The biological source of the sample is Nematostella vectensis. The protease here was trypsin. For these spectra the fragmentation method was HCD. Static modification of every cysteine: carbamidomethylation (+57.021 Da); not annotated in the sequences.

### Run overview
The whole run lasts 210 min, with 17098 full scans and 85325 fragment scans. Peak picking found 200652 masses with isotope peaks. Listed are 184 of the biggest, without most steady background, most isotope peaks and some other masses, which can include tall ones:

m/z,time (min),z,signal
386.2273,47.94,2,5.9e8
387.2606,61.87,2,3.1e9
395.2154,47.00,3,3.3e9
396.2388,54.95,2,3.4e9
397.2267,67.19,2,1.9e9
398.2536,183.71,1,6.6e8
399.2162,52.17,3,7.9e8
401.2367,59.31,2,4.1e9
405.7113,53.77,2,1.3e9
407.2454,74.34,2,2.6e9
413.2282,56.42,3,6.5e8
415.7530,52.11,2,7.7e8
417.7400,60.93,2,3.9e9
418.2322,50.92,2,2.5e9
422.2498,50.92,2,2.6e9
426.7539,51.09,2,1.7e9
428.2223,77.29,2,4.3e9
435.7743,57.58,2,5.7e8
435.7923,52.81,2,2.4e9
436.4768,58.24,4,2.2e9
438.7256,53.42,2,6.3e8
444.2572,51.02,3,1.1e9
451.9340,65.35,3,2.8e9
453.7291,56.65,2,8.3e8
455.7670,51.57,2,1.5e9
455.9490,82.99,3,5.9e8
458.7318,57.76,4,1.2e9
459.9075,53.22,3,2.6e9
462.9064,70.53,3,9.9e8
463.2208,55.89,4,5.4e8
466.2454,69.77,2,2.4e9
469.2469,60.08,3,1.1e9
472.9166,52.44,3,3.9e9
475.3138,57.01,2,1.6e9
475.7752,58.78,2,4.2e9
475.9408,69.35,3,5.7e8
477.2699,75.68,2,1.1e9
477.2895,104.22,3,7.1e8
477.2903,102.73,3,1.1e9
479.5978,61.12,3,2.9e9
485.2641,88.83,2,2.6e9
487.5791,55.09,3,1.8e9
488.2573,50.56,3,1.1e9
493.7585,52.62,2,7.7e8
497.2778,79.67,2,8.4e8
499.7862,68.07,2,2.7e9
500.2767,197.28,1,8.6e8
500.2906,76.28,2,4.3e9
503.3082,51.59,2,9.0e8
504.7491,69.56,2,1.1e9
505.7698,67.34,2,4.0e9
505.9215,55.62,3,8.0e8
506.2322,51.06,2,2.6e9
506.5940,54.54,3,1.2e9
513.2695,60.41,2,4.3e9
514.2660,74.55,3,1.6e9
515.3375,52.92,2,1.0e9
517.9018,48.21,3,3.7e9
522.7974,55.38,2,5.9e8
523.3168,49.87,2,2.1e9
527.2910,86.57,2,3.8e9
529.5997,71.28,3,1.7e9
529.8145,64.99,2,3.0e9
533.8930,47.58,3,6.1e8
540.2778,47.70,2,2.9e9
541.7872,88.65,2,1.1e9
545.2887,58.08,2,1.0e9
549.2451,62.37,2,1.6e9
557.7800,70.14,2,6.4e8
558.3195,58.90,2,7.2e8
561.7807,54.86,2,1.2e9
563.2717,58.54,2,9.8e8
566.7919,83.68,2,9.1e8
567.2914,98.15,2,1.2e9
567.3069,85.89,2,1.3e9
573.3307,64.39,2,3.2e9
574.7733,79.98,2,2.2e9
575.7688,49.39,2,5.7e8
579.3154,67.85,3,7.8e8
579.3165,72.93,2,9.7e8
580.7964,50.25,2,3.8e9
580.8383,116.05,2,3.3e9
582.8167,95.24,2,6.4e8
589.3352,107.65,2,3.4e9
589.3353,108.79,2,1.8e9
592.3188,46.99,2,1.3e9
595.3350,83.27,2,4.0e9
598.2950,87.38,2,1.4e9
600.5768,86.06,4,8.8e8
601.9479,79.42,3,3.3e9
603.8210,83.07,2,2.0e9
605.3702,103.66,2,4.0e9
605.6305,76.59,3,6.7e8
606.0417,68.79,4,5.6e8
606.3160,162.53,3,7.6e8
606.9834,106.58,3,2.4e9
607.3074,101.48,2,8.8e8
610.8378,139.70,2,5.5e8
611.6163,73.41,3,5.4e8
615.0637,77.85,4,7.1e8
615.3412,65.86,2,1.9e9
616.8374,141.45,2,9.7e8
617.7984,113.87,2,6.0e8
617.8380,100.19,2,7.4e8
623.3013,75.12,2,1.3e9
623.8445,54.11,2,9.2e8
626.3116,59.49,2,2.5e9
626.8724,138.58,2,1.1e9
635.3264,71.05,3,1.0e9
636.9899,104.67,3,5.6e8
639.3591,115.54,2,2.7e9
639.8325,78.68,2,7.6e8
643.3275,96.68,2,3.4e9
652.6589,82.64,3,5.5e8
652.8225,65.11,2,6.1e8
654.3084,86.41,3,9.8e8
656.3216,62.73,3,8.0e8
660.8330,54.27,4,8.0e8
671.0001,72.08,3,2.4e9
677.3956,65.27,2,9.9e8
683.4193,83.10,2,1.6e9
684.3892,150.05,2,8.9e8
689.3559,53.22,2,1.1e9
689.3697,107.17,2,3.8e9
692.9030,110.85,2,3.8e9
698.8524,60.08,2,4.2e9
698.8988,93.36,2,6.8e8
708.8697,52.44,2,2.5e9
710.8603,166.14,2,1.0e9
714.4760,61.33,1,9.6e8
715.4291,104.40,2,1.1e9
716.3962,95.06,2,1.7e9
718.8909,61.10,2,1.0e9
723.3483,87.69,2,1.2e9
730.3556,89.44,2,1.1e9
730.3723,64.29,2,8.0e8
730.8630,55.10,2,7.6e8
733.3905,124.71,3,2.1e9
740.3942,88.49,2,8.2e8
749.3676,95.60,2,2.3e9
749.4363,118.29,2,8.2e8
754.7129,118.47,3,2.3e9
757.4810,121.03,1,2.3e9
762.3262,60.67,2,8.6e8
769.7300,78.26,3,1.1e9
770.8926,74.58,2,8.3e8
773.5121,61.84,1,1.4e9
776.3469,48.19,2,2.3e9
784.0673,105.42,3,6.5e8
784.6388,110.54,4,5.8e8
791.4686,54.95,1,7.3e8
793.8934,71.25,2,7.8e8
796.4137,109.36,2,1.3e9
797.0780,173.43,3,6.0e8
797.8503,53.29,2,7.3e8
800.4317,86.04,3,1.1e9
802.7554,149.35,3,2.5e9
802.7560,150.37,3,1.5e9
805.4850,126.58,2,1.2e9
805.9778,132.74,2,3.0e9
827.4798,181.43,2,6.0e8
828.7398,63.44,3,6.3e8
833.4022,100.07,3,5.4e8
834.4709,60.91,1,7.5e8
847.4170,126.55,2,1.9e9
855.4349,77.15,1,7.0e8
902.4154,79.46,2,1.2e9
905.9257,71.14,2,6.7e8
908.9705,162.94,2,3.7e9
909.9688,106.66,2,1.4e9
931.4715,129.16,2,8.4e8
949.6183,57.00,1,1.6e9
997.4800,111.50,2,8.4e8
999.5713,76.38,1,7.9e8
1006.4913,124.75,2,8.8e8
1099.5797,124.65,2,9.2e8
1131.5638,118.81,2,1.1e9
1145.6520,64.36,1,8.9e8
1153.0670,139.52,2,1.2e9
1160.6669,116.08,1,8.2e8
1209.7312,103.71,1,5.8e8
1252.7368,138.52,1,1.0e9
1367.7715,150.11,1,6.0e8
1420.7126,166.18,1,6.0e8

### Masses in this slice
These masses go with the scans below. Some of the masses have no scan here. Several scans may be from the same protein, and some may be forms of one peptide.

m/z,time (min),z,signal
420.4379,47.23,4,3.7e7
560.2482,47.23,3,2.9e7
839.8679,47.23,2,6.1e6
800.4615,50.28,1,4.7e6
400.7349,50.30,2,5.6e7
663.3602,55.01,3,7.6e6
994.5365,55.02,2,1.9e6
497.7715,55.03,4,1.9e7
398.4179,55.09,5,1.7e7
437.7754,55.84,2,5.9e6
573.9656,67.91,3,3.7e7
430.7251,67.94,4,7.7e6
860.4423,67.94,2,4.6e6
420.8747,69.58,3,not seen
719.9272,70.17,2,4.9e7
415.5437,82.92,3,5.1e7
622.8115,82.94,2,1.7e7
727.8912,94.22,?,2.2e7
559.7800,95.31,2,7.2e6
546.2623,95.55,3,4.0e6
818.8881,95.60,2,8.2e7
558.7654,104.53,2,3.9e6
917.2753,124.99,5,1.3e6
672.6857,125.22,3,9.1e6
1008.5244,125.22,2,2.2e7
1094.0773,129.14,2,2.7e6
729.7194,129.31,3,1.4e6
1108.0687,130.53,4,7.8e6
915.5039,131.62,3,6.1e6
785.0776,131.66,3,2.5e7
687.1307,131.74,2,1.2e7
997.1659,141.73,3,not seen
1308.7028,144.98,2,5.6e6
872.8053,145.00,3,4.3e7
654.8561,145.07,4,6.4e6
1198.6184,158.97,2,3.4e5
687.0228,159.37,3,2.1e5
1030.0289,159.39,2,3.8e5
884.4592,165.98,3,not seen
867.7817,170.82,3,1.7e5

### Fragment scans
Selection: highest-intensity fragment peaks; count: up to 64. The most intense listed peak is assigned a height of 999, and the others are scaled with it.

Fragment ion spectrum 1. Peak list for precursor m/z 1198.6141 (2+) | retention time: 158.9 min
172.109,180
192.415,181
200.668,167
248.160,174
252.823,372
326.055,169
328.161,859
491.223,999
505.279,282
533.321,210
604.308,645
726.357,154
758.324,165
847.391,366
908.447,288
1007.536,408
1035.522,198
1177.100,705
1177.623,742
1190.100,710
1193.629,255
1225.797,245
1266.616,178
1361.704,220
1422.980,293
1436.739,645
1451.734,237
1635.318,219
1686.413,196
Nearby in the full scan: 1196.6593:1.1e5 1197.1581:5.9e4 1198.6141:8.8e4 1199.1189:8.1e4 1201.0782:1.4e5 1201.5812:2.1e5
Ions assigned: 172.109 (a2+), 248.160 (y2+), 328.161 (b3+), 491.223 (b4+), 505.279 (y4+), 604.308 (b5+), 847.391 (b7+), 908.447 (y8+), 1007.536 (y9+), 1190.100 (precursor-NH3++), 1193.629 (y11+), 1436.739 (y13+)
Possible sequences: {"[+43.0058]-GVQYLNEIKDSVVAGFQWATK": "90%"}

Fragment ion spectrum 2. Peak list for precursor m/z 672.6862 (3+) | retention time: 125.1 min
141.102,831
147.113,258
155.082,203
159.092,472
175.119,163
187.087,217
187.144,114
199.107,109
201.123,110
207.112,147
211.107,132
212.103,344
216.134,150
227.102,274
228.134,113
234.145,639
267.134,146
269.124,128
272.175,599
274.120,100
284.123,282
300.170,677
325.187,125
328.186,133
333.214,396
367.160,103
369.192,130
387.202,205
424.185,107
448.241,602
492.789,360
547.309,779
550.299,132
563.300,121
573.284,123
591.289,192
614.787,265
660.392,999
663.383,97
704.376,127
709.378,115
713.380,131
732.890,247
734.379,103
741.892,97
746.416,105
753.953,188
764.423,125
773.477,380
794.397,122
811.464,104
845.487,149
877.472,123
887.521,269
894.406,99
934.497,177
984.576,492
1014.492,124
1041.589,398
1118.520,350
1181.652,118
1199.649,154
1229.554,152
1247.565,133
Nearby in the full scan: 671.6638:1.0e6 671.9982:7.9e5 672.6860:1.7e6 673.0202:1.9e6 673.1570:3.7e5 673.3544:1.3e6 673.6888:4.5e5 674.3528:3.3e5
Ions assigned: 147.113 (y1+), 155.082 (GP internal), 159.092 (Imm-W), 199.107 (PE-CO internal), 212.103 (PN internal), 216.134 (y2-H2O+), 227.102 (PE internal), 228.134 (NL internal), 234.145 (y2+), 269.124 (GPN internal), 272.175 (a2+), 274.120 (WS internal), 284.123 (GPE internal), 300.170 (b2+), 325.187 (PNL internal), 328.186 (LVD internal), 333.214 (y3+), 369.192 (b3-H2O+), 387.202 (b3+), 448.241 (y4+), 492.789 (y9++), 547.309 (y5+), 563.300 (a5+), 573.284 (b5-H2O+), 591.289 (b5+), 660.392 (y6+), 704.376 (y14-H2O++), 713.380 (y14++), 732.890 (y15-H2O++), 741.892 (y15++), 773.477 (y7+), 887.521 (y8+), 984.576 (y9+), 1041.589 (y10+), 1181.652 (y12-H2O+), 1199.649 (y12+)
Possible sequences: {"IWSFGPEGTGPNLLVDVSK": "99%"}

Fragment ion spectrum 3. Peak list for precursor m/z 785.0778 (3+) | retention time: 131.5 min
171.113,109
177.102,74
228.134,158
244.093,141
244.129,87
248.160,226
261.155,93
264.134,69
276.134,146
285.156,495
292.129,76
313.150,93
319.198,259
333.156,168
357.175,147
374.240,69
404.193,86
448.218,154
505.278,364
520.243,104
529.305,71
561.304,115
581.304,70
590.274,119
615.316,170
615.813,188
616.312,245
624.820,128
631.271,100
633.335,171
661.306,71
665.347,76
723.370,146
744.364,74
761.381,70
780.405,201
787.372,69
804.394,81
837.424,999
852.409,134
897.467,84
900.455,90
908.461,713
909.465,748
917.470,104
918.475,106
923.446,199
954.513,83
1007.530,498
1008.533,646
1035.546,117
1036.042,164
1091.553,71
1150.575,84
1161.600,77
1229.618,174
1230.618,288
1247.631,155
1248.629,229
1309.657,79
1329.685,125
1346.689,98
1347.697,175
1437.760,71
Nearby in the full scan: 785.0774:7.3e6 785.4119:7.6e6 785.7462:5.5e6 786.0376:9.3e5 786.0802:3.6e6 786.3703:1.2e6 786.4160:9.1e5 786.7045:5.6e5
Against scan 1, the neutral mass is about 43.00 Da lighter. The peaks in common include that scan's y2+, y4+, y8+ and y9+. Shifted by that mass: scan 1's b3+ to 285.156, b4+ to 448.218, b5+ to 561.304, b7+ to 804.394.
Ions assigned: 171.113 (VA internal), 228.134 (VQ internal), 244.093 (NE internal), 244.129 (KD internal), 248.160 (y2+), 264.134 (QY-CO internal), 276.134 (FQ internal), 285.156 (b3+), 292.129 (QY internal), 319.198 (y3+), 333.156 (GFQ internal), 357.175 (LNE internal), 404.193 (AGFQ internal), 448.218 (b4+), 505.278 (y4+), 520.243 (YLNE internal), 561.304 (b5+), 616.312 (y5-NH3+), 633.335 (y5+), 780.405 (y6+), 804.394 (b7+), 837.424 (y7+), 900.455 (b8-NH3+), 908.461 (y8+), 909.465 (y8+ 13C), 917.470 (b8+), 918.475 (b8+ 13C), 1007.530 (y9+), 1229.618 (b11-H2O+), 1247.631 (b11+), 1248.629 (b11+ 13C), 1346.689 (b12+)
Possible sequences: {"GVQYLNEIKDSVVAGFQWATK": "99%"}

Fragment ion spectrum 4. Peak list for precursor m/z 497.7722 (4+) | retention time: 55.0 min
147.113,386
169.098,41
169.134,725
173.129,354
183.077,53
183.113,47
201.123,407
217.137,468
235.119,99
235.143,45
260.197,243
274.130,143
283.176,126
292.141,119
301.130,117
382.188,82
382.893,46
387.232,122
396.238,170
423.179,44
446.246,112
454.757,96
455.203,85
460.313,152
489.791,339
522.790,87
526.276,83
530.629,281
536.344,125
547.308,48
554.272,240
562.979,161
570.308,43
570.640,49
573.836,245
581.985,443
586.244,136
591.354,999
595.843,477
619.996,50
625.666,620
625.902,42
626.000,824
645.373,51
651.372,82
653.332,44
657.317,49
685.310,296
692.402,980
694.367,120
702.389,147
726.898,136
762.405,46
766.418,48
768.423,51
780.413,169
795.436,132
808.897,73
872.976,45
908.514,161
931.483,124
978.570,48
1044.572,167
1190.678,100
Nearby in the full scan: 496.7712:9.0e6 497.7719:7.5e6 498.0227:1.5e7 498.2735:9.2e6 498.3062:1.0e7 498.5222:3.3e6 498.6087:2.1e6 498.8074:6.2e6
Ions assigned: 147.113 (y1+), 217.137 (a2+), 260.197 (y2+), 283.176 (PGK internal), 292.141 (GPH internal), 423.179 (MGPH internal), 446.246 (y7-NH3++), 454.757 (y7++), 455.203 (GPHY internal), 530.629 (y13+++), 536.344 (y4+), 562.979 (y14+++), 581.985 (y15+++), 595.843 (y10++), 625.666 (y16+++), 626.000 (y16+++ 13C), 645.373 (y11++), 651.372 (y5+), 762.405 (y6-H2O+), 780.413 (y6+), 795.436 (y13++), 908.514 (y7+), 1190.678 (y10+)
Possible sequences: {"IMGPHYVPGKKEDLYLK": "99%"}

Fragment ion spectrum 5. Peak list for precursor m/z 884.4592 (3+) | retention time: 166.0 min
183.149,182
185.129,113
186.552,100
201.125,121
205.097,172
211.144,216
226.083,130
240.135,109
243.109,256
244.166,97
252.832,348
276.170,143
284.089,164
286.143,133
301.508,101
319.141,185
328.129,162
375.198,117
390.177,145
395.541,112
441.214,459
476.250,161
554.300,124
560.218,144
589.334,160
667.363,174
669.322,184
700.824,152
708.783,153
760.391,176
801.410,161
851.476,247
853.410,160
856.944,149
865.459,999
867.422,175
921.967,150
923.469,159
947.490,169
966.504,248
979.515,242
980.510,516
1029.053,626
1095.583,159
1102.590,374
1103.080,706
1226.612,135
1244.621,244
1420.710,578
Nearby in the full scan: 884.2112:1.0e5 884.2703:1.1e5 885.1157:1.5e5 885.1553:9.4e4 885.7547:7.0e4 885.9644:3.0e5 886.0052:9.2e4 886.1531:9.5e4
Ions assigned: 205.097 (b2+), 319.141 (b3+), 390.177 (FNQ internal), 667.363 (y5+), 760.391 (y12++), 851.476 (y7+), 856.944 (y14-NH3++), 865.459 (y14++), 966.504 (y8+), 979.515 (y16++), 1029.053 (y17++), 1095.583 (y9-H2O+), 1102.590 (y18++), 1226.612 (y10-H2O+), 1244.621 (y10+)
Possible sequences: {"GFNQFVLDPIFKMFDAIMNFKK via the M+1 peak": "99%"}

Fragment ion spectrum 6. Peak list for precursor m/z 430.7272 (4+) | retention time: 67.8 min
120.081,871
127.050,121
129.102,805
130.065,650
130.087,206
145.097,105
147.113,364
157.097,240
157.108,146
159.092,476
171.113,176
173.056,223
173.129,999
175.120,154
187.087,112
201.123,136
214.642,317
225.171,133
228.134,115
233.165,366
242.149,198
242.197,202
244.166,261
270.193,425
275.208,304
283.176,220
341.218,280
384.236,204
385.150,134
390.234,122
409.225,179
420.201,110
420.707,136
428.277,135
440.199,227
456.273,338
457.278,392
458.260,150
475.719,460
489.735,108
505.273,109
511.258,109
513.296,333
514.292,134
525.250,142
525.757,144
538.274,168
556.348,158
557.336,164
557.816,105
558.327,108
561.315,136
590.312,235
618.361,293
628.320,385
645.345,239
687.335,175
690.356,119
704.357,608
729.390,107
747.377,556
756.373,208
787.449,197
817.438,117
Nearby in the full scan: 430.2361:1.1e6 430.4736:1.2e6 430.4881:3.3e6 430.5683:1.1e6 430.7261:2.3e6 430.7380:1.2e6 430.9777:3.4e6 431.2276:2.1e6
Ions assigned: 120.081 (Imm-F), 129.102 (y1-H2O+), 130.087 (y1-NH3+), 147.113 (y1+), 159.092 (Imm-W), 242.197 (a2+), 270.193 (b2+), 275.208 (y2+), 390.234 (y3+), 409.225 (y7++), 428.277 (a3+), 456.273 (b3+), 513.296 (b4+), 538.274 (y9-NH3++), 590.312 (y5+), 628.320 (b5+), 687.335 (y6-NH3+), 704.357 (y6+), 756.373 (b6+), 817.438 (y7+)
Possible sequences: {"RLWGDQFINAEDKK": "99%"}

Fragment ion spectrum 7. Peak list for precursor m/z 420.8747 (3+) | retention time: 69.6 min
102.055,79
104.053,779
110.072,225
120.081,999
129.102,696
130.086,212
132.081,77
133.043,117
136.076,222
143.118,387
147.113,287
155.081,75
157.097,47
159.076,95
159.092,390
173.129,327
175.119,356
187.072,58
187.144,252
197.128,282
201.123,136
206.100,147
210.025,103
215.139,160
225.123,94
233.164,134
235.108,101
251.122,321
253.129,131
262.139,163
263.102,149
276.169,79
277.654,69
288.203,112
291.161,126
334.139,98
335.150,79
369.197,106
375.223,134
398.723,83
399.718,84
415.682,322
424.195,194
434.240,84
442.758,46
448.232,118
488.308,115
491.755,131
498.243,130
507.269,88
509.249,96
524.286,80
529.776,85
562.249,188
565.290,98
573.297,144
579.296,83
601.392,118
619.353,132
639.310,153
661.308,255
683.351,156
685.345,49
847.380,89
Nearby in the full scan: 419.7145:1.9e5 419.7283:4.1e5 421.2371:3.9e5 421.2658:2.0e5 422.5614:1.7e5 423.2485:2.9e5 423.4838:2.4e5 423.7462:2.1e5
Ions assigned: 104.053 (Imm-M), 120.081 (Imm-F), 129.102 (y1-H2O+), 130.086 (y1-NH3+), 147.113 (y1+), 251.122 (a2+), 334.139 (FDA internal), 398.723 (y6++), 434.240 (y7++), 491.755 (y8++), 565.290 (y9++), 619.353 (y5-CH4SO+), 683.351 (y5+)
Possible sequences: {"MFDAIM[+15.9949]NFKK": "99%"}

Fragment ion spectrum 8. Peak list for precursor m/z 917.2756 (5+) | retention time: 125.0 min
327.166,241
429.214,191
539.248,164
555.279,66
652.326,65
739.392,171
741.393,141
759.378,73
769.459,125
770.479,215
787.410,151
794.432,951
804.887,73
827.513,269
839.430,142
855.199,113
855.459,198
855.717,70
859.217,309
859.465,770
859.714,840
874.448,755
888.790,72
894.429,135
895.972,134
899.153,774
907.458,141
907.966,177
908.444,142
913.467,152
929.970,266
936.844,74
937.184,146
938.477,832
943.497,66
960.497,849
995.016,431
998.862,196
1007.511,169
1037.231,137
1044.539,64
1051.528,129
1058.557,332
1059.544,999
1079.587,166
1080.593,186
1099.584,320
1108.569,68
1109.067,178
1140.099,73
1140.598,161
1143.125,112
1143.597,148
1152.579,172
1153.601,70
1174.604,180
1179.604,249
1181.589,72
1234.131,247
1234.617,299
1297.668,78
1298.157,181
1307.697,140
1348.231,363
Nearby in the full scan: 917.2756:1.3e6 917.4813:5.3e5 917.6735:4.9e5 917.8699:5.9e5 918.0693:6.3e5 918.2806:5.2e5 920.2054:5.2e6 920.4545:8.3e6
Ions assigned: 794.432 (y15++), 839.430 (b14++), 874.448 (y16++), 894.429 (b7+), 895.972 (b15++), 929.970 (y17-NH3++), 938.477 (y17++), 960.497 (b16++), 995.016 (y18++), 1007.511 (b8+), 1058.557 (b18++), 1059.544 (y19++), 1108.569 (b9+), 1109.067 (y20++), 1140.099 (b19++), 1140.598 (b19++ 13C), 1143.597 (y21-H2O++), 1152.579 (y21++), 1174.604 (b20-H2O++), 1179.604 (b10+), 1234.131 (y22++), 1297.668 (b22++), 1307.697 (b11+)
Possible sequences: {"RVLYACMLTAKPCLLEPVYSVEIQCPESAVGGIYGVLNRR": "90%"}

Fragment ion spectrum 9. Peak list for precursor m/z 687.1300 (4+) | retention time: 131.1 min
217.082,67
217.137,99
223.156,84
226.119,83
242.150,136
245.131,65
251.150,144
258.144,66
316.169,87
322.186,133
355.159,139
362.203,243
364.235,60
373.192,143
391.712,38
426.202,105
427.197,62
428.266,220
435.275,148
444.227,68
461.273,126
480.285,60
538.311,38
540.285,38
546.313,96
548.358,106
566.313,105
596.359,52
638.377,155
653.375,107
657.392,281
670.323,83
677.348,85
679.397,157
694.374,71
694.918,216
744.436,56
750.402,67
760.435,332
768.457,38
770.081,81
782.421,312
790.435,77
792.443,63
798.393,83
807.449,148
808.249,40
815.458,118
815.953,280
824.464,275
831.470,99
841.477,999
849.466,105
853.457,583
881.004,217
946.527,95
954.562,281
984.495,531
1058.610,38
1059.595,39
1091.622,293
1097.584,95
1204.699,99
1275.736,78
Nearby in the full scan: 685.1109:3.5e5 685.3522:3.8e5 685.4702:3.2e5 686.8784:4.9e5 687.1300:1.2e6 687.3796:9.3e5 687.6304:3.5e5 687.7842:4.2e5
Ions assigned: 217.137 (ML-CO internal), 223.156 (IH-CO internal), 226.119 (PAG internal), 242.150 (LQ internal), 245.131 (ML internal), 251.150 (IH internal), 258.144 (y2-NH3+), 316.169 (AML internal), 322.186 (AIH internal), 355.159 (PAGE internal), 362.203 (y3+), 364.235 (IHL internal), 373.192 (MLQ internal), 391.712 (b7++), 428.266 (b3+), 444.227 (AMLQ internal), 461.273 (y4+), 540.285 (b10-H2O++), 546.313 (y10++), 596.359 (b5+), 638.377 (y12++), 653.375 (b6+), 657.392 (y6+), 670.323 (b12-NH3++), 694.918 (y13++), 744.436 (y7+), 760.435 (y14++), 782.421 (b7+), 815.458 (y15-H2O++), 815.953 (y15-NH3++), 824.464 (y15++), 841.477 (y8+), 853.457 (b8+), 881.004 (y16++), 946.527 (y17++), 954.562 (y9+), 984.495 (b9+), 1091.622 (y10+), 1097.584 (b10+), 1204.699 (y11+), 1275.736 (y12+)
Possible sequences: {"KWLPAGEAMLQMIAIHLPSPVVSQK via the M+1 peak": "99%"}

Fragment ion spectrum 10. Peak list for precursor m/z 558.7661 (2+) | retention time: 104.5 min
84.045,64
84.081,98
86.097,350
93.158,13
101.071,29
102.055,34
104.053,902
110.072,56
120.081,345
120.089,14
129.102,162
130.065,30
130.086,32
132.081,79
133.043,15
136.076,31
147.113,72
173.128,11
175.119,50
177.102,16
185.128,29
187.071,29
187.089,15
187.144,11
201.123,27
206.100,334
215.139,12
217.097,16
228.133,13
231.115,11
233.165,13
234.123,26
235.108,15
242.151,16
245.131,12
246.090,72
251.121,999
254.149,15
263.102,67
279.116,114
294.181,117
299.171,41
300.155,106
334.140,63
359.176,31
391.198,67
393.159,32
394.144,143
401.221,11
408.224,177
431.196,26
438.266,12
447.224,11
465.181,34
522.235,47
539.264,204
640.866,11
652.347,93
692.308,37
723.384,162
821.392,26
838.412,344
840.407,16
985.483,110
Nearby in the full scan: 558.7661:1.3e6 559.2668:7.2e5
Ions assigned: 84.081 (Imm-K-NH3), 86.097 (Imm-L/I), 104.053 (Imm-M), 120.081 (Imm-F), 129.102 (y1-H2O+), 130.086 (y1-NH3+), 147.113 (y1+), 185.128 (AI internal), 187.071 (DA internal), 235.108 (FD-CO internal), 245.131 (IM internal), 246.090 (MN internal), 251.121 (a2+), 263.102 (FD internal), 279.116 (b2+), 294.181 (y2+), 300.155 (DAI internal), 334.140 (FDA internal), 359.176 (IMN internal), 391.198 (y3-NH3+), 393.159 (MNF internal), 394.144 (b3+), 408.224 (y3+), 431.196 (DAIM internal), 447.224 (FDAI internal), 465.181 (b4+), 522.235 (y4-NH3+), 539.264 (y4+), 652.347 (y5+), 723.384 (y6+), 821.392 (y7-NH3+), 838.412 (y7+), 985.483 (y8+)
Possible sequences: {"MFDAIMNFK": "99%"}

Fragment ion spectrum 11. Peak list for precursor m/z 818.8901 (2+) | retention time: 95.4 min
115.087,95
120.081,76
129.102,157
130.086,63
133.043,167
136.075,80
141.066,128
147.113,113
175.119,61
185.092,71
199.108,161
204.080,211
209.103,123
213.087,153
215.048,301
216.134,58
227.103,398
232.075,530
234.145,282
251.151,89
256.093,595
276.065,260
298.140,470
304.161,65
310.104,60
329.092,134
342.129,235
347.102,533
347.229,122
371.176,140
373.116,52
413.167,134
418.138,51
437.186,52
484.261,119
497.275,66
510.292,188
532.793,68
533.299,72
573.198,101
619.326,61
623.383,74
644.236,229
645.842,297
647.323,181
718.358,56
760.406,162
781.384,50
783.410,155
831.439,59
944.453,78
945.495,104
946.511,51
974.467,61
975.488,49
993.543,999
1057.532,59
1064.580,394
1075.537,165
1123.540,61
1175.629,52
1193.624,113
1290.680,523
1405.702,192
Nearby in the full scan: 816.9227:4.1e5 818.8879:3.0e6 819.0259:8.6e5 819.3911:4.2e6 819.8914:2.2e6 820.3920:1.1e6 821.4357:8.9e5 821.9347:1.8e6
Ions assigned: 129.102 (y1-H2O+), 130.086 (y1-NH3+), 133.043 (Imm-C(cam)), 136.075 (Imm-Y), 147.113 (y1+), 185.092 (DP-CO internal), 199.108 (PE-CO internal), 204.080 (a2+), 213.087 (DP internal), 216.134 (y2-H2O+), 227.103 (PE internal), 232.075 (b2+), 234.145 (y2+), 276.065 (CD internal), 298.140 (PEA internal), 329.092 (b3-H2O+), 342.129 (DPE internal), 347.102 (b3+), 347.229 (y3+), 371.176 (PLC internal), 373.116 (CDP internal), 413.167 (DPEA internal), 437.186 (CLY internal), 484.261 (PLCL internal), 497.275 (y8++), 510.292 (y4+), 532.793 (y9++), 533.299 (y9++ 13C), 573.198 (b5+), 623.383 (y5+), 644.236 (b6+), 645.842 (y11++), 647.323 (PLCLY internal), 760.406 (PLCLYI internal), 783.410 (y6+), 993.543 (y8+), 1064.580 (y9+), 1193.624 (y10+), 1290.680 (y11+), 1405.702 (y12+)
Possible sequences: {"ACDPEAPLCLYISK": "99%"}

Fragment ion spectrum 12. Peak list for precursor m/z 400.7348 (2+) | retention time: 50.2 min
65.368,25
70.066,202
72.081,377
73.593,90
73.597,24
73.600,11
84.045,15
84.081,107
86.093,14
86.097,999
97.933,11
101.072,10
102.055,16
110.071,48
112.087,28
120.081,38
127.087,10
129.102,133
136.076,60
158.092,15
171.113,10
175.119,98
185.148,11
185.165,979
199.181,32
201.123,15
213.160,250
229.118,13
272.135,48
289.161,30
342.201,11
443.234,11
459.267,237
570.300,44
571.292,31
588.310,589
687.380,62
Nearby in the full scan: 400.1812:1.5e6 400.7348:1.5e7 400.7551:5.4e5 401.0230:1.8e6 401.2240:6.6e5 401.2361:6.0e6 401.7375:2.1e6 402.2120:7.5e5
Ions assigned: 72.081 (Imm-V), 84.045 (Imm-E-H2O), 86.097 (Imm-L/I), 102.055 (Imm-E), 112.087 (Imm-R-NH3), 158.092 (y1-NH3+), 171.113 (GL internal), 175.119 (y1+), 185.165 (a2+), 201.123 (VE-CO internal), 213.160 (b2+), 229.118 (VE internal), 272.135 (y2-NH3+), 289.161 (y2+), 342.201 (b3+), 459.267 (y4+), 570.300 (y5-H2O+), 588.310 (y5+), 687.380 (y6+)
Possible sequences: {"LVEGLNR": "98%"}

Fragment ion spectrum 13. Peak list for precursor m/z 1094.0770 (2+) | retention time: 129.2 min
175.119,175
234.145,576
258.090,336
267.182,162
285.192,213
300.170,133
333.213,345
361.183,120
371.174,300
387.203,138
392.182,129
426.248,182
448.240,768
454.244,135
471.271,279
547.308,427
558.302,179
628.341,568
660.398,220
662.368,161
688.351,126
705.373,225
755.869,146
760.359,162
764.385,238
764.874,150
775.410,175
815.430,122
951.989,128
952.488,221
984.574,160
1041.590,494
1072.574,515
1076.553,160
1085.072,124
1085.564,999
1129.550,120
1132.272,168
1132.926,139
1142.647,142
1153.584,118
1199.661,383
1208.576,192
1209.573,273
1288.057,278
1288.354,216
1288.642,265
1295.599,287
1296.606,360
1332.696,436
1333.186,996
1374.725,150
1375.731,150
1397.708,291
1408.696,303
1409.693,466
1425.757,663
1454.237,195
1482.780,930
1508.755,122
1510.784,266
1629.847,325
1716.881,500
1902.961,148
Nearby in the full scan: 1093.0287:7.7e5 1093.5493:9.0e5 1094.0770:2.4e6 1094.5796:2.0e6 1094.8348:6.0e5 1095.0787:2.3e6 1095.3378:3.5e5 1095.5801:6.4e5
Relative to scan 2, this peptide measures about 171.10 Da heavier. Shared peaks include scan 2's y2+, y3+, y4+, y5+, y6+, y9+, y10+ and y12+. Shifted by that mass: that scan's b2+ to 471.271 (b3+ here), b3+ to 558.302 (b4+ here).
Ions assigned: 234.145 (y2+), 267.182 (b2-H2O+), 285.192 (b2+), 300.170 (IW internal), 333.213 (y3+), 387.203 (IWS internal), 448.240 (y4+), 454.244 (b3-NH3+), 471.271 (b3+), 547.308 (y5+), 558.302 (b4+), 660.398 (y6+), 688.351 (b5-NH3+), 705.373 (b5+), 755.869 (b14-NH3++), 764.385 (b14++), 815.430 (y16++), 951.989 (y18++), 952.488 (y18++ 13C), 984.574 (y9+), 1041.590 (y10+), 1085.072 (precursor-H2O++), 1085.564 (precursor-NH3++), 1142.647 (y11+), 1199.661 (y12+), 1425.757 (y14+), 1482.780 (y15+), 1629.847 (y16+), 1716.881 (y17+), 1902.961 (y18+)
Possible sequences: {"[+43.0058]-KIWSFGPEGTGPNLLVDVSK": "90%"}

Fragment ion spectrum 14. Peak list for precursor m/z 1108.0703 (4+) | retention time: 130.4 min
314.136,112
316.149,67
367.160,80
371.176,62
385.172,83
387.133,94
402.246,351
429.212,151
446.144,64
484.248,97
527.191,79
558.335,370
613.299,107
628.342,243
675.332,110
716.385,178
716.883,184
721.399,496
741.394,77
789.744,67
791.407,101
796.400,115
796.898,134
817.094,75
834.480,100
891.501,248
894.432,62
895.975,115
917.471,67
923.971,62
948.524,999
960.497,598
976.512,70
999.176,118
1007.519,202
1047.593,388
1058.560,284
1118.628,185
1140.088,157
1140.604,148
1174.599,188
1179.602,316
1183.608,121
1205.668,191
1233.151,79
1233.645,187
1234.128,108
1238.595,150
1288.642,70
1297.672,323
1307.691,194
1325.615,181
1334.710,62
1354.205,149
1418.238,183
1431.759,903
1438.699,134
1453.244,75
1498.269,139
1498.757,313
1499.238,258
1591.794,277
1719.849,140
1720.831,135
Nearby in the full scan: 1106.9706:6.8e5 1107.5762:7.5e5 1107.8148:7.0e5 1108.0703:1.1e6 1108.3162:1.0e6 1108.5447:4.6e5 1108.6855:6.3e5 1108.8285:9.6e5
Ions assigned: 314.136 (PES internal), 316.149 (SVE internal), 371.176 (PCL internal), 385.172 (PESA internal), 387.133 (CPE internal), 402.246 (y3+), 558.335 (y5+), 613.299 (PCLLE internal), 675.332 (PVYSVE internal), 716.385 (y14++), 716.883 (y14++ 13C), 721.399 (y6+), 796.400 (y15++), 796.898 (y15++ 13C), 834.480 (y7+), 891.501 (y8+), 894.432 (b7+), 895.975 (b15++), 948.524 (y9+), 960.497 (b16++), 999.176 (b25+++), 1007.519 (b8+), 1047.593 (y10+), 1058.560 (b18++), 1118.628 (y11+), 1140.088 (b19++), 1174.599 (b20-H2O++), 1179.602 (b10+), 1183.608 (b20++), 1205.668 (y12+), 1233.151 (b21++), 1233.645 (b21++ 13C), 1288.642 (b22-H2O++), 1297.672 (b22++), 1307.691 (b11+), 1334.710 (y13+), 1354.205 (b23++), 1418.238 (b24++), 1431.759 (y14+), 1498.269 (b25++), 1591.794 (y15+), 1719.849 (y16+)
Possible sequences: {"RVLYACMLTAKPCLLEPVYSVEIQCPESAVGGIYGVLNR via the M+3 peak": "99%"}

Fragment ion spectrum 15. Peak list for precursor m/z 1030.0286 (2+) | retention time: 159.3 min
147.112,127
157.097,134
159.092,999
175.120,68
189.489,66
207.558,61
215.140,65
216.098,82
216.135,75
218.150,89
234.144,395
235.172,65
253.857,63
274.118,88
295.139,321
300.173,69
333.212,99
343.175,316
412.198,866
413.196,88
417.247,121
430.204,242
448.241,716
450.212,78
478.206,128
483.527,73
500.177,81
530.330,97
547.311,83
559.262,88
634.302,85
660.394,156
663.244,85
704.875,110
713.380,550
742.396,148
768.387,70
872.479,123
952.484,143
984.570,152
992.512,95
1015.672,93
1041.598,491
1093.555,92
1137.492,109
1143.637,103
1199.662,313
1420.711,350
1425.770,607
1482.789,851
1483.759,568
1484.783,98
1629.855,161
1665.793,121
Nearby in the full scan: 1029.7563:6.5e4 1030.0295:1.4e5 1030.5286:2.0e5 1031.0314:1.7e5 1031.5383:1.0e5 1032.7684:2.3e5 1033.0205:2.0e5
Against scan 2, the neutral mass is about 43.01 Da heavier. Recurring here: that scan's y3+, y4+, y5+, y6+, y9+, y10+, y12+ and y14++. Shifted by that mass: that scan's b2+ to 343.175, b3+ to 430.204, b5+ to 634.302.
Ions assigned: 147.112 (y1+), 157.097 (b1+), 159.092 (Imm-W), 216.098 (GTG internal), 216.135 (y2-H2O+), 234.144 (y2+), 274.118 (WS internal), 333.212 (y3+), 343.175 (b2+), 412.198 (b3-H2O+), 430.204 (b3+), 448.241 (y4+), 478.206 (WSFG internal), 547.311 (y5+), 559.262 (b4-H2O+), 634.302 (b5+), 660.394 (y6+), 704.875 (y14-NH3++), 713.380 (y14++), 984.570 (y9+), 1041.598 (y10+), 1199.662 (y12+), 1425.770 (y14+), 1482.789 (y15+), 1629.855 (y16+)
Possible sequences: {"[+43.0058]-IWSFGPEGTGPNLLVDVSK": "85%"}

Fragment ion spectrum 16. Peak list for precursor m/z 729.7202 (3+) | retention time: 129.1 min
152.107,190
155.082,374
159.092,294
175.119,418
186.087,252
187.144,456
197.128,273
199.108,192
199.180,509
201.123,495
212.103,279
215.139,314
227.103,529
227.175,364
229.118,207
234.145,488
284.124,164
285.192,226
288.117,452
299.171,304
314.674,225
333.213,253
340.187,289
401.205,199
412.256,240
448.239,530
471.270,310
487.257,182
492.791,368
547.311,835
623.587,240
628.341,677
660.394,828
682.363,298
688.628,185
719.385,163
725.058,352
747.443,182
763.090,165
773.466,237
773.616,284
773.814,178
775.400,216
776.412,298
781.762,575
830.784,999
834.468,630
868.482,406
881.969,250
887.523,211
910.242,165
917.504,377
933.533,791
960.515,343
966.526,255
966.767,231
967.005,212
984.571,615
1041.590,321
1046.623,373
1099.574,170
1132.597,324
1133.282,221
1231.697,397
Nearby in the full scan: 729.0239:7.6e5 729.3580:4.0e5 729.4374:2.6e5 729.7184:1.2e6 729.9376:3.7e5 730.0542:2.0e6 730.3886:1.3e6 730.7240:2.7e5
Same neutral mass as scan 13, at another charge and at about the same time. A modification may sit on another residue here, which would move the fragments between the two sites. Recurring here: scan 13's b3+, y2+, y3+, y4+, y5+, y6+, y9+ and y10+.
Ions assigned: 159.092 (Imm-W), 234.145 (y2+), 284.124 (GPE internal), 285.192 (b2+), 288.117 (EGT internal), 333.213 (y3+), 401.205 (VDVS internal), 448.239 (y4+), 471.270 (b3+), 492.791 (y9++), 547.311 (y5+), 660.394 (y6+), 773.466 (y7+), 887.523 (y8+), 984.571 (y9+), 1041.590 (y10+)
Possible sequences: {"K[+43.0058]IWSFGPEGTGPNLLVDVSK": "60%", "[+43.0058]-KIWSFGPEGTGPNLLVDVSK": "30%"}
Same sequence; the site is what is uncertain.

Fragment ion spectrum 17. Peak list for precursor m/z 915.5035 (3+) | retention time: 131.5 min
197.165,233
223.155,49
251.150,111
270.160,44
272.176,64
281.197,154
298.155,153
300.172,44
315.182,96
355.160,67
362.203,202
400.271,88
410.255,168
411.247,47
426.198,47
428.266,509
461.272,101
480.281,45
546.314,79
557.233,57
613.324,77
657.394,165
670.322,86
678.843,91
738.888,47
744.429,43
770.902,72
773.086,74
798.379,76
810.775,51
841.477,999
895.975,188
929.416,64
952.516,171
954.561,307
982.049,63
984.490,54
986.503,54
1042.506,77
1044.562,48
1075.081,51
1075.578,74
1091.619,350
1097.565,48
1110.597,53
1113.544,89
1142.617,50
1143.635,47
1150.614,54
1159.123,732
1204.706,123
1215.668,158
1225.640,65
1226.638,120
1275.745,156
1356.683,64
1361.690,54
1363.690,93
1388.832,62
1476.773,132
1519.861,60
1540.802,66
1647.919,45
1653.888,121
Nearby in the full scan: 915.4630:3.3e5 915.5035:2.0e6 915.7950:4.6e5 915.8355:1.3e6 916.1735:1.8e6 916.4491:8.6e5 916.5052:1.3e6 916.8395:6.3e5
Ions assigned: 223.155 (IH-CO internal), 251.150 (IH internal), 272.176 (WL-CO internal), 298.155 (b2-NH3+), 300.172 (WL internal), 315.182 (b2+), 355.160 (PAGE internal), 362.203 (y3+), 400.271 (a3+), 410.255 (b3-H2O+), 426.198 (PAGEA internal), 428.266 (b3+), 461.272 (y4+), 480.281 (PSPVV internal), 546.314 (y10++), 613.324 (b11++), 657.394 (y6+), 670.322 (b12-NH3++), 678.843 (b12++), 744.429 (y7+), 770.902 (b14++), 773.086 (y22+++), 810.775 (y23+++), 841.477 (y8+), 895.975 (b16++), 952.516 (b17++), 954.561 (y9+), 982.049 (y18++), 984.490 (b9+), 1044.562 (b19++), 1075.081 (y20++), 1075.578 (y20++ 13C), 1091.619 (y10+), 1110.597 (y21++), 1142.617 (b21++), 1150.614 (y22-NH3++), 1159.123 (y22++), 1204.706 (y11+), 1215.668 (y23++), 1225.640 (b11+), 1275.745 (y12+), 1356.683 (b12+), 1388.832 (y13+), 1519.861 (y14+), 1540.802 (b14+), 1647.919 (y15+), 1653.888 (b15+)
Possible sequences: {"KWLPAGEAMLQMIAIHLPSPVVSQK": "99%"}

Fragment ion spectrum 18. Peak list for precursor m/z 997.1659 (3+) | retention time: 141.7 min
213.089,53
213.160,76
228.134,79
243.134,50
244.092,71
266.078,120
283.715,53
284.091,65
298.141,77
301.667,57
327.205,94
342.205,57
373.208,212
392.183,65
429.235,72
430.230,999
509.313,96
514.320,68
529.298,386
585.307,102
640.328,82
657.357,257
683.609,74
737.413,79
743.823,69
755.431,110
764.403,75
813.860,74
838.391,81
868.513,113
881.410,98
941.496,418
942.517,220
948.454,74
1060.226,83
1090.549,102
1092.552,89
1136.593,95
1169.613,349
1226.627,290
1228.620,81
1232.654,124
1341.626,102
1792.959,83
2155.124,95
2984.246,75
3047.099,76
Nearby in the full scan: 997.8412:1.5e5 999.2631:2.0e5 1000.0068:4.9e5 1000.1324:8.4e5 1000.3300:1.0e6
Ions assigned: 213.160 (b2+), 228.134 (IN internal), 327.205 (INV internal), 342.205 (b3+), 373.208 (y3+), 429.235 (b4+), 430.230 (y4+), 529.298 (y5+), 585.307 (y11++), 640.328 (y6-NH3+), 657.357 (y6+), 737.413 (b7-H2O+), 755.431 (b7+), 868.513 (b8+), 941.496 (y9+), 1169.613 (y11+), 1226.627 (y12+)
Possible sequences: {"IVESINVIIATYSDEDGPMGNIQVGPEK via the M+1 peak": "90%"}

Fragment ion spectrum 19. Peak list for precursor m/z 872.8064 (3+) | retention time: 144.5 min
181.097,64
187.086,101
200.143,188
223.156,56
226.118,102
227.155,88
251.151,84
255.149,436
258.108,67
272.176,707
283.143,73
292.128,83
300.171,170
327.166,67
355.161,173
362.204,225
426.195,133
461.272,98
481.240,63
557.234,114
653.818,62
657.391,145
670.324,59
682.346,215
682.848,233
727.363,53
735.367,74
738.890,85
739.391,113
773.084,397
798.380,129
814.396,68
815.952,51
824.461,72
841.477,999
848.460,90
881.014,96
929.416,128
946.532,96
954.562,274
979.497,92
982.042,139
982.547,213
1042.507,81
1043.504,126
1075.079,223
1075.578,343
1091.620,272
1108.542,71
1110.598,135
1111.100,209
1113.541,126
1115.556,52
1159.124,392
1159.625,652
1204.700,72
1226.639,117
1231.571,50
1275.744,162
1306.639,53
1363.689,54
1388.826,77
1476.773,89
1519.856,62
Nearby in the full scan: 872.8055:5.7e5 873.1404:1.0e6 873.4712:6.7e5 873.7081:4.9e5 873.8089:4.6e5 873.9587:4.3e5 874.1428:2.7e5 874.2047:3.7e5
Relative to scan 17, the neutral mass is about 128.09 Da lighter. Shared peaks include that scan's y12+, y13+, y14+, y18++, y20++, y21++, y22++ and y22+++. Moved by the same mass: scan 17's b3+ to 300.171 (b2+ here).
Ions assigned: 223.156 (IH-CO internal), 226.118 (PAG internal), 251.151 (IH internal), 258.108 (AGE internal), 272.176 (a2+), 300.171 (b2+), 355.161 (PAGE internal), 362.204 (y3+), 426.195 (PAGEA internal), 461.272 (y4+), 657.391 (y6+), 773.084 (y22+++), 815.952 (y15-NH3++), 824.461 (y15++), 841.477 (y8+), 881.014 (y16++), 946.532 (y17++), 954.562 (y9+), 982.042 (y18++), 982.547 (y18++ 13C), 1075.079 (y20++), 1075.578 (y20++ 13C), 1091.620 (y10+), 1110.598 (y21++), 1111.100 (y21++ 13C), 1159.124 (y22++), 1159.625 (y22++ 13C), 1204.700 (y11+), 1226.639 (b23-H2O++), 1275.744 (y12+), 1388.826 (y13+), 1519.856 (y14+)
Possible sequences: {"WLPAGEAMLQMIAIHLPSPVVSQK": "99%"}

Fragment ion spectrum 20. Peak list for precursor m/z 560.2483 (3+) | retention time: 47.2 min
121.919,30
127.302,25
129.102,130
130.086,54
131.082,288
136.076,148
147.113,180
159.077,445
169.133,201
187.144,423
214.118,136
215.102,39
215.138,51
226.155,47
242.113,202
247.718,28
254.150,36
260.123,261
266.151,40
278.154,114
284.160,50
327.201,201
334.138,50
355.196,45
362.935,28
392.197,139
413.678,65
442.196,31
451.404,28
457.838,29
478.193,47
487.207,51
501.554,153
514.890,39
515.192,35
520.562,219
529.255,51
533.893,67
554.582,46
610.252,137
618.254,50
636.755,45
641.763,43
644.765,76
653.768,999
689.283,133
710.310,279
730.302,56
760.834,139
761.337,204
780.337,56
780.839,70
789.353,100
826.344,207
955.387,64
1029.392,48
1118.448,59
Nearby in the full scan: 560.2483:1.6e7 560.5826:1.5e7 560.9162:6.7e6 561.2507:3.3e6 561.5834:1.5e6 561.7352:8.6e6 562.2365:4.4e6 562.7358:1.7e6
Ions assigned: 129.102 (y1-H2O+), 130.086 (y1-NH3+), 131.082 (a2+), 136.076 (Imm-Y), 147.113 (y1+), 159.077 (b2+), 187.144 (TI-CO internal), 215.138 (TI internal), 242.113 (b3-H2O+), 260.123 (b3+), 278.154 (y2+), 355.196 (b4-H2O+), 392.197 (y3+), 413.678 (y6++), 478.193 (y7++), 529.255 (y4+), 610.252 (y9++), 644.765 (y10-H2O++), 653.768 (y10++), 689.283 (y5+), 710.310 (y11++), 760.834 (y12++), 761.337 (y12++ 13C), 780.337 (y13-H2O++), 780.839 (y13-NH3++), 789.353 (y13++), 826.344 (y6+), 955.387 (y7+), 1118.448 (y8+)
Possible sequences: {"TGTISTYEHCHNMK": "99%"}

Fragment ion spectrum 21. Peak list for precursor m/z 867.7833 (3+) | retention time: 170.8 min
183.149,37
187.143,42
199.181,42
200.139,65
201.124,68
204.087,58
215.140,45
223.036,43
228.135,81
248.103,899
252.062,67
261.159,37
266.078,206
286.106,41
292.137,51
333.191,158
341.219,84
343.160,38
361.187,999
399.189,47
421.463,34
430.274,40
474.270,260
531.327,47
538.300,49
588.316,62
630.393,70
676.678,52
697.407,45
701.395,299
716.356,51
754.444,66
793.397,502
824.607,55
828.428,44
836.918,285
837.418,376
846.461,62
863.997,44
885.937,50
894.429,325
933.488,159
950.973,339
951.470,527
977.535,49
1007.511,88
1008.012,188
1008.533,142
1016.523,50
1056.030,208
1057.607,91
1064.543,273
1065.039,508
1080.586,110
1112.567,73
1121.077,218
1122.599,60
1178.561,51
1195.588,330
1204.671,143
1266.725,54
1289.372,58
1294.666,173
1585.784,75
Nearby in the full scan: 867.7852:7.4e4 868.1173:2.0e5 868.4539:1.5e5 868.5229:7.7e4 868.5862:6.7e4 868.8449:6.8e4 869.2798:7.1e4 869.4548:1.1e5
Ions assigned: 200.139 (IN-CO internal), 201.124 (VT internal), 228.135 (IN internal), 248.103 (b2+), 261.159 (FL internal), 333.191 (a3+), 341.219 (LIN internal), 361.187 (b3+), 430.274 (y4+), 474.270 (b4+), 531.327 (y5+), 588.316 (b5+), 630.393 (y6+), 701.395 (b6+), 716.356 (y13++), 793.397 (y15++), 836.918 (y16++), 837.418 (y16++ 13C), 846.461 (y8+), 894.429 (y17++), 933.488 (y9+), 950.973 (y18++), 951.470 (y18++ 13C), 1007.511 (y19++), 1008.012 (y19++ 13C), 1016.523 (b9+), 1056.030 (y20-NH3++), 1064.543 (y20++), 1065.039 (y20++ 13C), 1080.586 (y10+), 1112.567 (y21-NH3++), 1121.077 (y21++), 1178.561 (y11-NH3+), 1195.588 (y11+), 1294.666 (y12+), 1585.784 (y15+)
Possible sequences: {"[+43.0058]-GFLINLIDSPGHVDFSSEVTAALR": "90%"}

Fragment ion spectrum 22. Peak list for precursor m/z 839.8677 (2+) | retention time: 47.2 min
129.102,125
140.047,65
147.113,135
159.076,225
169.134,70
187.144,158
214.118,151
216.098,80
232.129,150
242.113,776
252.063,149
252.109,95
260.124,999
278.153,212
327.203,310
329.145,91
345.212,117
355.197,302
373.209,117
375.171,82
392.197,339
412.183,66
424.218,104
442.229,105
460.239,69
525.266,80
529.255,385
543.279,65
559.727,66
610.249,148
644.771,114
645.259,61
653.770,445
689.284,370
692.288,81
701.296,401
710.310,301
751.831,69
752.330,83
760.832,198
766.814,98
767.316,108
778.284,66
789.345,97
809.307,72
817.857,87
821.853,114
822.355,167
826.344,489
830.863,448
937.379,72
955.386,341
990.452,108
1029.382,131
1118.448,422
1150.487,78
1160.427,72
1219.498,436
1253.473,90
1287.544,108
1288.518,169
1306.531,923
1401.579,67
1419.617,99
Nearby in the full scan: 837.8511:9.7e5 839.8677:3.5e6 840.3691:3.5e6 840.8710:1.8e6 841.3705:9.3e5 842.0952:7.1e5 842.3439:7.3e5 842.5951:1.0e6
Same neutral mass as scan 20, in a different charge state and at about the same time. Recurring here: scan 20's y6+, y7+, y8+, y9++, y10++, y11++, y12++ and y13++.
Ions assigned: 129.102 (y1-H2O+), 147.113 (y1+), 159.076 (b2+), 232.129 (a3+), 242.113 (b3-H2O+), 252.109 (HN internal), 260.124 (b3+), 278.153 (y2+), 345.212 (a4+), 355.197 (b4-H2O+), 373.209 (b4+), 375.171 (y3-NH3+), 392.197 (y3+), 442.229 (b5-H2O+), 460.239 (b5+), 529.255 (y4+), 543.279 (b6-H2O+), 559.727 (y8++), 610.249 (y9++), 645.259 (y10-NH3++), 653.770 (y10++), 689.284 (y5+), 692.288 (b12-H2O++), 701.296 (b12++), 710.310 (y11++), 751.831 (y12-H2O++), 752.330 (y12-H2O++ 13C), 760.832 (y12++), 766.814 (b13++), 767.316 (b13++ 13C), 789.345 (y13++), 826.344 (y6+), 830.863 (precursor-H2O++), 937.379 (y7-H2O+), 955.386 (y7+), 990.452 (b9+), 1118.448 (y8+), 1150.487 (b10+), 1219.498 (y9+), 1287.544 (b11+), 1288.518 (y10-H2O+), 1306.531 (y10+), 1401.579 (b12+), 1419.617 (y11+)
Possible sequences: {"TGTISTYEHCHNMK": "99%"}

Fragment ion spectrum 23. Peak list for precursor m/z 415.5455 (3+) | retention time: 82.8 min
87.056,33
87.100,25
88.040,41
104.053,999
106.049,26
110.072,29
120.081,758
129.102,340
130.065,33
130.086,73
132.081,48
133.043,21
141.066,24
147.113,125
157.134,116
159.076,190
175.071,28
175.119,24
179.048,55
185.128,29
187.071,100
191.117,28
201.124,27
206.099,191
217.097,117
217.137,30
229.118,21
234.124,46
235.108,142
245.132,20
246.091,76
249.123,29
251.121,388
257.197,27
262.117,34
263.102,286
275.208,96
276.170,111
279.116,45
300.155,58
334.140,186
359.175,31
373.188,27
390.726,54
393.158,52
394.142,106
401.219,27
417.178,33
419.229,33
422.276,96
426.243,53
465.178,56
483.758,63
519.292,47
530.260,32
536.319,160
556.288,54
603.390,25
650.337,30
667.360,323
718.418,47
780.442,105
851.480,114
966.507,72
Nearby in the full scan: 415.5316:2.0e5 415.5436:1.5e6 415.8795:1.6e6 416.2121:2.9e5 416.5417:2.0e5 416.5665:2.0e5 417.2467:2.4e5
Against scan 7, the neutral mass is about 15.99 Da lighter. The peaks in common include that scan's y1+. Moved by the same mass, divided by the ion's charge: scan 7's y5+ to 667.360, y6++ to 390.726, y7++ to 426.243, y8++ to 483.758.
Ions assigned: 87.056 (Imm-N), 88.040 (Imm-D), 104.053 (Imm-M), 120.081 (Imm-F), 129.102 (y1-H2O+), 130.086 (y1-NH3+), 147.113 (y1+), 157.134 (AI-CO internal), 159.076 (DA-CO internal), 185.128 (AI internal), 187.071 (DA internal), 217.137 (IM-CO internal), 234.124 (NF-CO internal), 235.108 (FD-CO internal), 245.132 (IM internal), 246.091 (MN internal), 251.121 (a2+), 257.197 (y2-H2O+), 262.117 (NF internal), 263.102 (FD internal), 275.208 (y2+), 276.170 (FK internal), 279.116 (b2+), 300.155 (DAI internal), 334.140 (FDA internal), 359.175 (IMN internal), 390.726 (y6++), 393.158 (MNF internal), 394.142 (b3+), 422.276 (y3+), 426.243 (y7++), 465.178 (b4+), 483.758 (y8++), 519.292 (y4-NH3+), 536.319 (y4+), 650.337 (y5-NH3+), 667.360 (y5+), 780.442 (y6+), 851.480 (y7+), 966.507 (y8+)
Possible sequences: {"MFDAIMNFKK": "99%"}

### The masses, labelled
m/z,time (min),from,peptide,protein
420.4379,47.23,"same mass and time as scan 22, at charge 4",TGTISTYEHCHNMK,Tr-type G domain-containing protein (A7RSB9)
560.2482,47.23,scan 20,TGTISTYEHCHNMK,Tr-type G domain-containing protein (A7RSB9)
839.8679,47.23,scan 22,TGTISTYEHCHNMK,Tr-type G domain-containing protein (A7RSB9)
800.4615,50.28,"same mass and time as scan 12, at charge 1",LVEGLNR,Tr-type G domain-containing protein (A7RSB9)
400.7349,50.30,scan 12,LVEGLNR,Tr-type G domain-containing protein (A7RSB9)
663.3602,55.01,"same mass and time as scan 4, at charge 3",IMGPHYVPGKKEDLYLK,Tr-type G domain-containing protein (A7RSB9)
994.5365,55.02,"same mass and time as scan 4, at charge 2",IMGPHYVPGKKEDLYLK,Tr-type G domain-containing protein (A7RSB9)
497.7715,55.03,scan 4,IMGPHYVPGKKEDLYLK,Tr-type G domain-containing protein (A7RSB9)
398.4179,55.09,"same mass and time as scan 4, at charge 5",IMGPHYVPGKKEDLYLK,Tr-type G domain-containing protein (A7RSB9)
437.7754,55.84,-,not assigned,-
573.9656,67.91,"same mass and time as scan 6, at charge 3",RLWGDQFINAEDKK,Tr-type G domain-containing protein (A7RSB9)
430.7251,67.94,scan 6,RLWGDQFINAEDKK,Tr-type G domain-containing protein (A7RSB9)
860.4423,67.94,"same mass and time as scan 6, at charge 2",RLWGDQFINAEDKK,Tr-type G domain-containing protein (A7RSB9)
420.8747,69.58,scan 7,MFDAIM[+15.9949]NFKK,Tr-type G domain-containing protein (A7RSB9)
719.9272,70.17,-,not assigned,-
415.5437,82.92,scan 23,MFDAIMNFKK,Tr-type G domain-containing protein (A7RSB9)
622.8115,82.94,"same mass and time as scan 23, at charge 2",MFDAIMNFKK,Tr-type G domain-containing protein (A7RSB9)
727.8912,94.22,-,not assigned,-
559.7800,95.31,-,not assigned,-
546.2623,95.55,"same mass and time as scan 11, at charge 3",ACDPEAPLCLYISK,Tr-type G domain-containing protein (A7RSB9)
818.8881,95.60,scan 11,ACDPEAPLCLYISK,Tr-type G domain-containing protein (A7RSB9)
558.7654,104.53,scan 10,MFDAIMNFK,Tr-type G domain-containing protein (A7RSB9)
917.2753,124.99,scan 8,RVLYACMLTAKPCLLEPVYSVEIQCPESAVGGIYGVLNRR,Tr-type G domain-containing protein (A7RSB9)
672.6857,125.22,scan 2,IWSFGPEGTGPNLLVDVSK,Tr-type G domain-containing protein (A7RSB9)
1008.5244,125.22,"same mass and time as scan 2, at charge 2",IWSFGPEGTGPNLLVDVSK,Tr-type G domain-containing protein (A7RSB9)
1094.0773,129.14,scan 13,[+43.0058]-KIWSFGPEGTGPNLLVDVSK,Tr-type G domain-containing protein (A7RSB9)
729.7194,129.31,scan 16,K[+43.0058]IWSFGPEGTGPNLLVDVSK (site uncertain),Tr-type G domain-containing protein (A7RSB9)
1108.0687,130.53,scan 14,RVLYACMLTAKPCLLEPVYSVEIQCPESAVGGIYGVLNR via the M+3 peak,Tr-type G domain-containing protein (A7RSB9)
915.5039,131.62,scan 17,KWLPAGEAMLQMIAIHLPSPVVSQK,Tr-type G domain-containing protein (A7RSB9)
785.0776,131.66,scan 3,GVQYLNEIKDSVVAGFQWATK,Tr-type G domain-containing protein (A7RSB9)
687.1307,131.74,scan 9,KWLPAGEAMLQMIAIHLPSPVVSQK via the M+1 peak,Tr-type G domain-containing protein (A7RSB9)
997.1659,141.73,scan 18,IVESINVIIATYSDEDGPMGNIQVGPEK via the M+1 peak,Tr-type G domain-containing protein (A7RSB9)
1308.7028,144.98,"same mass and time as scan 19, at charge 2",WLPAGEAMLQMIAIHLPSPVVSQK,Tr-type G domain-containing protein (A7RSB9)
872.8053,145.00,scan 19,WLPAGEAMLQMIAIHLPSPVVSQK,Tr-type G domain-containing protein (A7RSB9)
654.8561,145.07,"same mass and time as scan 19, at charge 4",WLPAGEAMLQMIAIHLPSPVVSQK,Tr-type G domain-containing protein (A7RSB9)
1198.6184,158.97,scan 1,[+43.0058]-GVQYLNEIKDSVVAGFQWATK,Tr-type G domain-containing protein (A7RSB9)
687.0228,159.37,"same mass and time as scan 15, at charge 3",[+43.0058]-IWSFGPEGTGPNLLVDVSK,Tr-type G domain-containing protein (A7RSB9)
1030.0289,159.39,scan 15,[+43.0058]-IWSFGPEGTGPNLLVDVSK,Tr-type G domain-containing protein (A7RSB9)
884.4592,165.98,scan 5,GFNQFVLDPIFKMFDAIMNFKK via the M+1 peak,Tr-type G domain-containing protein (A7RSB9)
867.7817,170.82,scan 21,[+43.0058]-GFLINLIDSPGHVDFSSEVTAALR,Tr-type G domain-containing protein (A7RSB9)

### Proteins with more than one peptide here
- Scans 1, 2, 3, 4, 5, 6, 7, 8, 9, 10, 11, 12, 13, 14, 15, 16, 17, 18, 19, 20, 21, 22 and 23: 17 peptides of Tr-type G domain-containing protein (NEMVEDRAFT_v1g162182, A7RSB9). These scans cover residues 87-110, 171-198, 235-248, 260-281, 314-338, 359-372, 401-417, 454-467, 492-498, 621-661 and 700-739 of its 831 residues.